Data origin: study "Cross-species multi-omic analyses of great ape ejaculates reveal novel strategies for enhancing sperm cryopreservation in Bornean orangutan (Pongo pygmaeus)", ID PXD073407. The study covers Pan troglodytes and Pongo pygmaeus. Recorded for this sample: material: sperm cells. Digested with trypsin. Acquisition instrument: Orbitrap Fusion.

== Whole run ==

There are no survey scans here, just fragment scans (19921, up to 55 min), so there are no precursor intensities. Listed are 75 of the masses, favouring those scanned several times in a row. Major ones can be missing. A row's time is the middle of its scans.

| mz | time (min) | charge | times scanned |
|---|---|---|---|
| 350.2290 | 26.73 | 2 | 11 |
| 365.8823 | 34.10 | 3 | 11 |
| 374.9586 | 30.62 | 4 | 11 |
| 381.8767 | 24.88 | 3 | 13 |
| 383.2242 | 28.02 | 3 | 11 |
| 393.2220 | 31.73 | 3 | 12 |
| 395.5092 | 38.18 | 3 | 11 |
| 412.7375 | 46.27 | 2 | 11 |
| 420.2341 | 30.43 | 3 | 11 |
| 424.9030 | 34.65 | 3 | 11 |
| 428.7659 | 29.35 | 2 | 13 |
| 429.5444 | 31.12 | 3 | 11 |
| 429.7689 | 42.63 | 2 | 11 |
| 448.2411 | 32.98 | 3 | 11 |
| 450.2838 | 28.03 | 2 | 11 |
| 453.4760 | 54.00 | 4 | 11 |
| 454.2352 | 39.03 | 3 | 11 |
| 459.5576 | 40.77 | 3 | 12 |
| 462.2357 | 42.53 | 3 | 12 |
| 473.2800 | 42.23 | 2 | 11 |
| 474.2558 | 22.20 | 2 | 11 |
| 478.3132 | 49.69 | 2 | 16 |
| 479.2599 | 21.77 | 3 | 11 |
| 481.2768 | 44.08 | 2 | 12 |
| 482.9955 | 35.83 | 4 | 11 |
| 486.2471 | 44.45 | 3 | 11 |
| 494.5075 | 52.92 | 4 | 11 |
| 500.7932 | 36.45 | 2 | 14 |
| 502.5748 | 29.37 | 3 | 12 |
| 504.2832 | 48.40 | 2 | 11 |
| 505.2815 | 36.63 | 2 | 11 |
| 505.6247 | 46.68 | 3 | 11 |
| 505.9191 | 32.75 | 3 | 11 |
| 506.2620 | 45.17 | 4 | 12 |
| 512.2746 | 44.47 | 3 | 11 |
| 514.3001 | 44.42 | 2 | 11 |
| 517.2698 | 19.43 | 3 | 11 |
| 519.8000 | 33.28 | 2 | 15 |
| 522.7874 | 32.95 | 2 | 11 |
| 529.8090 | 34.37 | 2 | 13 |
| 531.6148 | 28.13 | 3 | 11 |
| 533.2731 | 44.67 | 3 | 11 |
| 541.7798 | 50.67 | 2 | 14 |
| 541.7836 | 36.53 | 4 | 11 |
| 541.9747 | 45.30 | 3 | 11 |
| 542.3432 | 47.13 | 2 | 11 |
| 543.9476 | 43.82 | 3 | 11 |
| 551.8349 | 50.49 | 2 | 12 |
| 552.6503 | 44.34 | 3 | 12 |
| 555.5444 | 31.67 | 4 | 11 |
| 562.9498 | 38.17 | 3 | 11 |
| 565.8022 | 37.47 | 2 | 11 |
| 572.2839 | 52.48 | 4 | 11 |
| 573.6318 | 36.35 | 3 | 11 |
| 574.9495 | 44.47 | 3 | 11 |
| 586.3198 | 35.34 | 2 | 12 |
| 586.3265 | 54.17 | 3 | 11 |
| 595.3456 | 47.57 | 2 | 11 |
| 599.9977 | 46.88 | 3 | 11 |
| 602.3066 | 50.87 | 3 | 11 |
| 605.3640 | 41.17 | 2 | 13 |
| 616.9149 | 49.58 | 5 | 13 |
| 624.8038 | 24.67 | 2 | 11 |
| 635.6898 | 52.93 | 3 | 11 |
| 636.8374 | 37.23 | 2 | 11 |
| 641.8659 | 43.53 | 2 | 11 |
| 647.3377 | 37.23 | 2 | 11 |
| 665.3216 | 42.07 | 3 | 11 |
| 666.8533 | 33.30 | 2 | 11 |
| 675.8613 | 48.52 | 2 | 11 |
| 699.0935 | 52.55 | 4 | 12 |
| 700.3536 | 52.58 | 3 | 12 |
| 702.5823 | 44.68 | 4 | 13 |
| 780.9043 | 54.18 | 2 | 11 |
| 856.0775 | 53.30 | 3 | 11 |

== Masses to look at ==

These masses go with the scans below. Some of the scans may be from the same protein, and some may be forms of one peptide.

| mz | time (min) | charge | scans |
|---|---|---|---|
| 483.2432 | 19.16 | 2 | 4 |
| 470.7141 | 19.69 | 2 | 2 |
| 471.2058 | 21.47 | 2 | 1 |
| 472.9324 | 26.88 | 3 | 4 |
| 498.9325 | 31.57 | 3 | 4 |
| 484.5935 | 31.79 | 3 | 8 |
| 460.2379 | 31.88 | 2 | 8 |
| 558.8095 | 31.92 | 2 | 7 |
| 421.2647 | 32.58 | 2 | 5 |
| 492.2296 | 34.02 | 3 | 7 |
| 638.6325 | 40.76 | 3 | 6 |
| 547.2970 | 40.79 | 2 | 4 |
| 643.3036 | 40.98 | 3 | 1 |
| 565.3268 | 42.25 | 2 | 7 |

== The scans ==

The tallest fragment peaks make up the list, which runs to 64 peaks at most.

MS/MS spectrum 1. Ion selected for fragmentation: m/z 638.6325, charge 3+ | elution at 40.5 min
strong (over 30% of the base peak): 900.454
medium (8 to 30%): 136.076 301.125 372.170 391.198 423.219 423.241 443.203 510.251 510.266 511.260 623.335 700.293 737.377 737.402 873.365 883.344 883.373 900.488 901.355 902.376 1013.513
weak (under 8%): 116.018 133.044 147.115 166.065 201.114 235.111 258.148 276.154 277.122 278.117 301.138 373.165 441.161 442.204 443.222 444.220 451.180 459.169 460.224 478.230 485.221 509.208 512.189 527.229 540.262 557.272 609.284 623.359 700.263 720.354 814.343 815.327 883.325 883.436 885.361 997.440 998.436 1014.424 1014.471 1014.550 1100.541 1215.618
Explained peaks: 147.115 [y1 +K], 276.154 [y2 +E], 423.219 [y3 +F], 510.251 [y4 +S], 623.335 [y5 +I], 737.377 [y6 +N], 900.454 [y7 +Y], 1013.513 [y8 +I], 1100.541 [y9 +S], 301.125 [b2 +YH], 372.170 [b3 +A], 443.203 [b4 +A], 540.262 [b5 +P], 700.293 [b6 +C[Carbamidomethyl]], 814.343 [b7 +N], 901.355 [b8 +S], 451.180 [b8^2+], 1014.424 [b9 +I], 258.148 [y2-H2O], 720.354 [y6-NH3], 883.436 [y7-NH3], 442.204 [y7-NH3^2+], 883.344 [b8-H2O], 997.440 [b9-NH3], 873.365 [a8], 391.198 [int. IYN], 136.076 [Y immonium]
Peptide: YHAAPC[Carbamidomethyl]NSIYNISFEK
Probability correct: 99%
Not ruled out: -

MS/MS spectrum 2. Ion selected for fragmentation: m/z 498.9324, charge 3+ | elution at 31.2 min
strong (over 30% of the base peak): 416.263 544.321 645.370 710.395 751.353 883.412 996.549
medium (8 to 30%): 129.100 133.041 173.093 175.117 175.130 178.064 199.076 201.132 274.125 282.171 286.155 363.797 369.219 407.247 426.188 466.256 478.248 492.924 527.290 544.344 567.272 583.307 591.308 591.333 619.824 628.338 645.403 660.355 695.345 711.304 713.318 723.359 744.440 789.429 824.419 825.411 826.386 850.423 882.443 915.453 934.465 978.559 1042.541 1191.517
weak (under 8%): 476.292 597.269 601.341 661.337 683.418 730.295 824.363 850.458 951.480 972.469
Explained peaks: 175.117 [y1 +R], 416.263 [y3 +QL], 544.321 [y4 +Q], 645.370 [y5 +T], 744.440 [y6 +V], 478.248 [b4], 591.333 [b5 +L], 751.353 [b6 +C[Carbamidomethyl]], 850.423 [b7 +V], 951.480 [b8 +T], 527.290 [y4-NH3], 628.338 [y5-NH3], 723.359 [a6], 492.924 [parent-H2O^3+], 274.125 [int. LC[Carbamidomethyl]]
Peptide: [Carbamidomethyl]-SPHVLC[Carbamidomethyl]VTQQLR
Probability correct: 65%
Not ruled out: -

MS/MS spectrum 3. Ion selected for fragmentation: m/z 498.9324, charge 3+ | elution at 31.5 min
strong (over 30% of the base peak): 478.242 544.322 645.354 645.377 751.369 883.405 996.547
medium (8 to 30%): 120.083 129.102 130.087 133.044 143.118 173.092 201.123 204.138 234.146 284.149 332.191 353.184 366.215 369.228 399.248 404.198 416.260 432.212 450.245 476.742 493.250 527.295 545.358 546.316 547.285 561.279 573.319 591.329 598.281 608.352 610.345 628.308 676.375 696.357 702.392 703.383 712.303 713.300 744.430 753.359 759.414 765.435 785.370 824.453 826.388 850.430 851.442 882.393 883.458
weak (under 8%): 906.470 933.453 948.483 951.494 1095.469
Explained peaks: 416.260 [y3 +QLR], 544.322 [y4 +Q], 645.377 [y5 +T], 744.430 [y6 +V], 478.242 [b4], 591.329 [b5 +L], 751.369 [b6 +C[Carbamidomethyl]], 850.430 [b7 +V], 951.494 [b8 +T], 527.295 [y4-NH3], 573.319 [b5-H2O], 933.453 [b8-H2O], 450.245 [a4], 493.250 [parent-NH3^3+], 133.044 [C(cam) immonium]
Peptide: [Carbamidomethyl]-SPHVLC[Carbamidomethyl]VTQQLR
Probability correct: 60%
Not ruled out: SPH[Carbamidomethyl]VLC[Carbamidomethyl]VTQQLR (5%)

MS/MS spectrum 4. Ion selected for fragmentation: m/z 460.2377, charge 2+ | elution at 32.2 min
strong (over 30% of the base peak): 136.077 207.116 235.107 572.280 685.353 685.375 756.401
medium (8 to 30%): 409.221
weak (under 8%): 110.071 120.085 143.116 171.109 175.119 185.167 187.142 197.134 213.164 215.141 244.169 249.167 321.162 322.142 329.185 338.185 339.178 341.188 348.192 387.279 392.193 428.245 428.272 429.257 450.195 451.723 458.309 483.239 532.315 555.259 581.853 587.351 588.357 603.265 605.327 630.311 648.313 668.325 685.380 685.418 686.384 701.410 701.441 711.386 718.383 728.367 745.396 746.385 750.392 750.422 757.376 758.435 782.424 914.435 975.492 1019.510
Explained peaks: 175.119 [y1 +R], 338.185 [y2 +Y], 409.221 [y3 +A], 572.280 [y4 +Y], 685.375 [y5 +I], 756.401 [y6 +A], 235.107 [b2 +YA], 348.192 [b3 +I], 321.162 [y2-NH3], 392.193 [y3-NH3], 555.259 [y4-NH3], 207.116 [a2], 451.723 [parent-NH3^2+], 136.077 [Y immonium], 686.384 [y5 13C]
Peptide: YAIYAYR
Probability correct: 99%
Not ruled out: -

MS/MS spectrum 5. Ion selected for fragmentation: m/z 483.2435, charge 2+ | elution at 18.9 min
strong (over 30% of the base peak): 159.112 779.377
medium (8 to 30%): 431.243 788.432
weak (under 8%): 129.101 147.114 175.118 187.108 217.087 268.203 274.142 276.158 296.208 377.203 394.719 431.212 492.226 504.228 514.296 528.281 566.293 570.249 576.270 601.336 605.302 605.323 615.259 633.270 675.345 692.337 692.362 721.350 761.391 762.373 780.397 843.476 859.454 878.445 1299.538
Explained peaks: 147.114 [y1 +K], 276.158 [y2 +E], 377.203 [y3 +T], 492.226 [y4 +D], 605.323 [y5 +L], 692.337 [y6 +S], 779.377 [y7 +S], 878.445 [y8 +V], 187.108 [b2 +SV], 274.142 [b3 +S], 129.101 [y1-H2O], 431.212 [y8-NH3^2+], 159.112 [a2]
Peptide: SVSSLDTEK
Probability correct: 99%
Not ruled out: -

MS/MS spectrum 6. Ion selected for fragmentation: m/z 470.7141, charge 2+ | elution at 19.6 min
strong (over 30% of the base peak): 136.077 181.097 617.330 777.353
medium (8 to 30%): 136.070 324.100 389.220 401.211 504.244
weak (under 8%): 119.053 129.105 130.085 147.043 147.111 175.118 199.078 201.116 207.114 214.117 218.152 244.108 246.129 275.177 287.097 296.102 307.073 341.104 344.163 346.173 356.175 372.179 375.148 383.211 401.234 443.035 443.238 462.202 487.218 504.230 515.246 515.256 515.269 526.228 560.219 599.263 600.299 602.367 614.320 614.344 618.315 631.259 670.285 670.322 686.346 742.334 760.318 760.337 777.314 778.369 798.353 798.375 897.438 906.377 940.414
Explained peaks: 147.111 [y1 +K], 218.152 [y2 +A], 275.177 [y3 +G], 389.220 [y4 +N], 504.244 [y5 +D], 617.330 [y6 +L], 777.353 [y7 +C[Carbamidomethyl]], 324.100 [b2 +YC[Carbamidomethyl]], 129.105 [y1-H2O], 130.085 [y1-NH3], 487.218 [y5-NH3], 244.108 [y5-NH3^2+], 600.299 [y6-NH3], 760.337 [y7-NH3], 296.102 [a2], 462.202 [parent-NH3^2+], 136.077 [Y immonium]
Peptide: YC[Carbamidomethyl]LDNGAK
Probability correct: 99%
Not ruled out: -
Looks chimeric with: AFHNEAQVNPER (3+, m/z 471.23): 356.175 [b3], 515.256 [y4], 599.263 [b5], 798.353 [b7]

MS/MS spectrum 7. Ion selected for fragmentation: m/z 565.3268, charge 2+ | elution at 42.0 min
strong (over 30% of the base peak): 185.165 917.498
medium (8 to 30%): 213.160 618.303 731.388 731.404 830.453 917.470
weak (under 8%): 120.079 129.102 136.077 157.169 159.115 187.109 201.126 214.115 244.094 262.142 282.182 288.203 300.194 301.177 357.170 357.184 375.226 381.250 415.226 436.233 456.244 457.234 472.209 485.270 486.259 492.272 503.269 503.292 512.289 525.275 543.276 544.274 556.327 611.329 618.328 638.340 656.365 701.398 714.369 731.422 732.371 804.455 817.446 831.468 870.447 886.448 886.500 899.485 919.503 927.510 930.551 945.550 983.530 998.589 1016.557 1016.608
Explained peaks: 262.142 [y2 +DK], 375.226 [y3 +I], 503.292 [y4 +Q], 618.303 [y5 +D], 731.388 [y6 +I], 830.453 [y7 +V], 917.498 [y8 +S], 1016.557 [y9 +V], 213.160 [b2 +LV], 300.194 [b3 +S], 983.530 [b9], 129.102 [y1-H2O], 485.270 [y4-H2O], 486.259 [y4-NH3], 714.369 [y6-NH3], 899.485 [y8-H2O], 282.182 [b3-H2O], 381.250 [b4-H2O], 185.165 [a2], 556.327 [parent-H2O^2+], 159.115 [int. VS-CO], 187.109 [int. VS], 244.094 [int. DQ], 456.244 [int. VIDQ]
Peptide: LVSVIDQIDK
Probability correct: 99%
Not ruled out: -

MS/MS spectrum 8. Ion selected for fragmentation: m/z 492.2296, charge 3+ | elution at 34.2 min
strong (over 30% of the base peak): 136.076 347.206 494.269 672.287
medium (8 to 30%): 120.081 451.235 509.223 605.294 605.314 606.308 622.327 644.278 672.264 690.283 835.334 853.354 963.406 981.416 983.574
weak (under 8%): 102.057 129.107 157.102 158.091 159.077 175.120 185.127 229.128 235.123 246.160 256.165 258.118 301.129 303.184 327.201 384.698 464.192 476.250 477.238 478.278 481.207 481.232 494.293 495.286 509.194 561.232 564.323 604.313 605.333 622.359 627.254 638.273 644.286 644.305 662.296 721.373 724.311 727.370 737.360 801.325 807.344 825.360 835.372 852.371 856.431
Explained peaks: 175.120 [y1 +R], 246.160 [y2 +A], 347.206 [y3 +T], 494.269 [y4 +F], 622.327 [y5 +Q], 690.283 [b5], 853.354 [b6 +Y], 981.416 [b7 +Q], 158.091 [y1-NH3], 229.128 [y2-NH3], 477.238 [y4-NH3], 604.313 [y5-H2O], 605.314 [y5-NH3], 509.223 [b4-H2O], 672.287 [b5-H2O], 835.334 [b6-H2O], 963.406 [b7-H2O], 102.057 [a1], 662.296 [a5], 825.360 [a6], 301.129 [int. HY], 464.192 [int. HYY], 627.254 [int. HYYY], 724.311 [int. PHYYY], 852.371 [int. PHYYYQ], 120.081 [F immonium], 136.076 [Y immonium]
Peptide: EPHYYYQFTAR
Probability correct: 99%
Not ruled out: -

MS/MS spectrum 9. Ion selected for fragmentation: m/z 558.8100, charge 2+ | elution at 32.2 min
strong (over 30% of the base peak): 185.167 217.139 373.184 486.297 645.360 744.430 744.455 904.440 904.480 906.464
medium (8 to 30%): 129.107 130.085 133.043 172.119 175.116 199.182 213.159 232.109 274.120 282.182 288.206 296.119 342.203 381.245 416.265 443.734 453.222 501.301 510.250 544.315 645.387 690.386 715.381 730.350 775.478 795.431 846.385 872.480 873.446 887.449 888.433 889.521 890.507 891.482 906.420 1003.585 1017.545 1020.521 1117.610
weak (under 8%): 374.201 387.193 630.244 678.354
Explained peaks: 175.116 [y1 +R], 288.206 [y2 +L], 416.265 [y3 +Q], 544.315 [y4 +Q], 645.360 [y5 +T], 744.430 [y6 +V], 904.480 [y7 +C[Carbamidomethyl]], 1017.545 [y8 +L], 213.159 [b2 +VL], 373.184 [b3 +C[Carbamidomethyl]], 887.449 [y7-NH3], 443.734 [y7-H2O^2+], 185.167 [a2], 133.043 [C(cam) immonium]
Peptide: VLC[Carbamidomethyl]VTQQLR
Probability correct: 99%
Not ruled out: -

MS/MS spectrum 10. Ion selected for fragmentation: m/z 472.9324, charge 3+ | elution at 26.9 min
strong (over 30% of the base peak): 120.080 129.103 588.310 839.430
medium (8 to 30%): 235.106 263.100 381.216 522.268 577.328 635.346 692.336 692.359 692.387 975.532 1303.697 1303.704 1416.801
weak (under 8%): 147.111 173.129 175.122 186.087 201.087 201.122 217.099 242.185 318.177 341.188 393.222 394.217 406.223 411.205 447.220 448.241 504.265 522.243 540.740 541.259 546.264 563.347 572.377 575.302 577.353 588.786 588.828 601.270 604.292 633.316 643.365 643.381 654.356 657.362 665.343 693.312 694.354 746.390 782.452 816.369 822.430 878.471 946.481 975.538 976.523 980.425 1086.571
Explained peaks: 175.122 [y1 +R], 393.222 [y3 +AF], 522.268 [y4 +E], 635.346 [y5 +I], 318.177 [y5^2+], 878.471 [y7 +DK], 975.532 [y8 +P], 588.310 [y10^2+ +AE], 1303.697 [y11 +K], 242.185 [b2 +IK], 654.356 [b6], 782.452 [b7 +K], 504.265 [y4-H2O], 1086.571 [y9-H2O], 120.080 [F immonium]
Peptide: IKAEPDKIEAFR
Probability correct: 99%
Not ruled out: -

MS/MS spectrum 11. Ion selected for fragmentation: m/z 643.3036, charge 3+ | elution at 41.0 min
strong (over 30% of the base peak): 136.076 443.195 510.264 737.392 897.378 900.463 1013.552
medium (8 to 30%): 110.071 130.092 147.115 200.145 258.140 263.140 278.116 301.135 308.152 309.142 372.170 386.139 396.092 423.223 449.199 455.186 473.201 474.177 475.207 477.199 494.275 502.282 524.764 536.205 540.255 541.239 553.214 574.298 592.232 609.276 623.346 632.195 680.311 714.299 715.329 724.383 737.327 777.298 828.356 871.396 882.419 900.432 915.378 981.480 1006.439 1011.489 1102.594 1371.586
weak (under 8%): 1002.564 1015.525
Relative to scan 1, this peptide measures about 14.01 Da heavier. The peaks in common include scan 1's b3, b4, b5, y1, y3, y5 and y6. Moved by the same mass: scan 1's b6 to 714.299, b7 to 828.356, b8 to 915.378.
Explained peaks: 147.115 [y1 +K], 423.223 [y3 +FE], 510.264 [y4 +S], 623.346 [y5 +I], 737.392 [y6 +N], 900.432 [y7 +Y], 1013.552 [y8 +I], 301.135 [b2 +YH], 372.170 [b3 +A], 443.195 [b4 +A], 540.255 [b5 +P], 714.299 [b6 +C[Propionamide]], 828.356 [b7 +N], 915.378 [b8 +S], 882.419 [y7-H2O], 897.378 [b8-H2O], 449.199 [b8-H2O^2+], 278.116 [int. YN], 110.071 [H immonium], 136.076 [Y immonium]
Peptide: YHAAPC[Propionamide]NSIYNISFEK
Probability correct: 90%
Not ruled out: -

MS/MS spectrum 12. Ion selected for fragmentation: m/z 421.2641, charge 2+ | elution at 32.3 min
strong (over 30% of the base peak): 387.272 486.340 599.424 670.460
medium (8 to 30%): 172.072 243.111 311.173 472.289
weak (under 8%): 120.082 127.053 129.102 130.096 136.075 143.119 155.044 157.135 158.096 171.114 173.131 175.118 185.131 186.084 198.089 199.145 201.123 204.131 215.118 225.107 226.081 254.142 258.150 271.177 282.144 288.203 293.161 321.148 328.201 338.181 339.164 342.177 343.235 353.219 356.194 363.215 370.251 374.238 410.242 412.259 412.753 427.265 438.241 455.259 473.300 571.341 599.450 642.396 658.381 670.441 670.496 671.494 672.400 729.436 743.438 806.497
Explained peaks: 175.118 [y1 +R], 288.203 [y2 +L], 387.272 [y3 +V], 486.340 [y4 +V], 599.424 [y5 +L], 670.460 [y6 +A], 172.072 [b2 +GN], 243.111 [b3 +A], 356.194 [b4 +L], 455.259 [b5 +V], 271.177 [y2-NH3], 155.044 [b2-NH3], 226.081 [b3-NH3], 338.181 [b4-H2O], 339.164 [b4-NH3], 427.265 [a5], 412.259 [parent-H2O^2+], 412.753 [parent-NH3^2+], 157.135 [int. AL-CO], 185.131 [int. AL], 199.145 [int. VV]
Peptide: GNALVVLR
Probability correct: 99%
Not ruled out: -

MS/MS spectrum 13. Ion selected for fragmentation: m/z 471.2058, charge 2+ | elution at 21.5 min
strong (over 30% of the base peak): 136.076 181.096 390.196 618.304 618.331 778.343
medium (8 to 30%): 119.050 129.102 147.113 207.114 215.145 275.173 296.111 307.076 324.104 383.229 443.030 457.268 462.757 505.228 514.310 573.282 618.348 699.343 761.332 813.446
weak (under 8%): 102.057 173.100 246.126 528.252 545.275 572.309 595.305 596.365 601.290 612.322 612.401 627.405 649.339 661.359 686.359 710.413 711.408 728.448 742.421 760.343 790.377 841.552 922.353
Against scan 6, the neutral mass is about 0.98 Da heavier. Recurring here: that scan's b2, y1 and y3. Shifted by that mass: scan 6's y4 to 390.196, y5 to 505.228, y6 to 618.304, y7 to 778.343.
Explained peaks: 147.113 [y1 +K], 275.173 [y3 +GA], 390.196 [y4 +N[Deamidated]], 505.228 [y5 +D], 618.304 [y6 +L], 778.343 [y7 +C[Carbamidomethyl]], 324.104 [b2 +YC[Carbamidomethyl]], 129.102 [y1-H2O], 601.290 [y6-NH3], 760.343 [y7-H2O], 296.111 [a2], 136.076 [Y immonium]
Peptide: YC[Carbamidomethyl]LDN[Deamidated]GAK
Probability correct: 99%
Not ruled out: -

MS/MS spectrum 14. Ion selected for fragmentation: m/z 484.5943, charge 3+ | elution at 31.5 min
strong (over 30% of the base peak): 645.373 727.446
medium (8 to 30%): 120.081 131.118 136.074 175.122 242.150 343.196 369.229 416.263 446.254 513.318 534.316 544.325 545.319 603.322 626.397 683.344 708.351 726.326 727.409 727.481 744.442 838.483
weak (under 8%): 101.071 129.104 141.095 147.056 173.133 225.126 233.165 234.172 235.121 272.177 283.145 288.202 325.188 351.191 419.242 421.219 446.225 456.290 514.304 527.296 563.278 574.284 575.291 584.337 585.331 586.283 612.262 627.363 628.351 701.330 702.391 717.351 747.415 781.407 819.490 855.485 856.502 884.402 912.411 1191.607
Compared with scan 9, this peptide measures about 335.16 Da heavier. The peaks in common include that scan's y1, y2, y3, y4, y5 and y6. Shifted by that mass: scan 9's b3 to 708.351 (b6 here).
Explained peaks: 175.122 [y1 +R], 288.202 [y2 +L], 416.263 [y3 +Q], 544.325 [y4 +Q], 645.373 [y5 +T], 744.442 [y6 +V], 421.219 [b4], 708.351 [b6 +LC[Propionamide]], 527.296 [y4-NH3], 627.363 [y5-H2O], 628.351 [y5-NH3], 727.409 [y6-NH3], 574.284 [b10-NH3^2+], 101.071 [Q immonium]
Peptide: SPHVLC[Propionamide]VTQQLR
Probability correct: 75%
Not ruled out: -

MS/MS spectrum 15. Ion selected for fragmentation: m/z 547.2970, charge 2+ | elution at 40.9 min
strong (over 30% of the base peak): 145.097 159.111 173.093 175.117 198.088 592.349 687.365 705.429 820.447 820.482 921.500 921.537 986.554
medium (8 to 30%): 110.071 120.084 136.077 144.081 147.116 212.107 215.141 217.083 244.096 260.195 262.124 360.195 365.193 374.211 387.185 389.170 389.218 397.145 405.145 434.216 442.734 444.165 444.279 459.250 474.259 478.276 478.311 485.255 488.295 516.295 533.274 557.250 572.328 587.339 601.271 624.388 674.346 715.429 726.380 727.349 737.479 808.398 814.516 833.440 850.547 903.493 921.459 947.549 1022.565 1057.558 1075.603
Explained peaks: 147.116 [y1 +K], 260.195 [y2 +L], 478.311 [y4 +FA], 592.349 [y5 +N], 705.429 [y6 +L], 820.447 [y7 +D], 921.500 [y8 +T], 1022.565 [y9 +T], 173.093 [b2 +AT], 389.170 [b4 +TD], 903.493 [y8-H2O], 145.097 [a2], 120.084 [F immonium]
Peptide: ATTDLNFALK
Probability correct: 99%
Not ruled out: -

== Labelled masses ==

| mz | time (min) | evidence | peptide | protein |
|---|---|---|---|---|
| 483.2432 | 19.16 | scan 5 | SVSSLDTEK | ZPBP |
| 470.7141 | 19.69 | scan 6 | YC[Carbamidomethyl]LDNGAK | Phosphoglycerate kinase (A0A2J8P0U4) |
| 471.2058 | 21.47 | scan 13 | YC[Carbamidomethyl]LDN[Deamidated]GAK | Phosphoglycerate kinase (A0A2J8P0U4) |
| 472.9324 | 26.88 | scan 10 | IKAEPDKIEAFR | Phosphoglycerate kinase (A0A2J8P0U4) |
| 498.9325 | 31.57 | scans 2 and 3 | [Carbamidomethyl]-SPHVLC[Carbamidomethyl]VTQQLR (uncertain) | ZPBP, if the peptide is right |
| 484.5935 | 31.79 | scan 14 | SPHVLC[Propionamide]VTQQLR (uncertain) | ZPBP, if the peptide is right |
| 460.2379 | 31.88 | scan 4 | YAIYAYR | ZPBP |
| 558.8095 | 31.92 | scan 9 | VLC[Carbamidomethyl]VTQQLR | ZPBP |
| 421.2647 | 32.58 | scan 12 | GNALVVLR | RSPH9 |
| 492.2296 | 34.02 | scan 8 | EPHYYYQFTAR | ZPBP |
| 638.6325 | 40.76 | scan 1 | YHAAPC[Carbamidomethyl]NSIYNISFEK | ZPBP |
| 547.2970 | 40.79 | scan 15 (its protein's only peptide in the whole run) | ATTDLNFALK | EQTN (rests on one peptide) |
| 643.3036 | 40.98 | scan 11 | YHAAPC[Propionamide]NSIYNISFEK | ZPBP |
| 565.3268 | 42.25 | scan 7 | LVSVIDQIDK | RSPH9 |

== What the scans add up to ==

- Scans 1, 4, 5, 8, 9 and 11: 5 peptides of ZPBP isoform 2 (ZPBP, A0A6D2W9B5, Pan troglodytes). These scans cover residues 83-91, 159-192 and 235-243 of its 351 residues. Scans 2, 3 and 14 may belong here too.
- Scans 6, 10 and 13: 2 peptides of Phosphoglycerate kinase (CK820_G0007374, A0A2J8P0U4, Pan troglodytes). These scans cover residues 49-56 and 140-151 of its 417 residues.
- Scans 7 and 12: 2 peptides of Radial spoke head protein 9 homolog (RSPH9, K7BMC1, Pan troglodytes). These scans cover residues 140-149 and 233-240 of its 276 residues.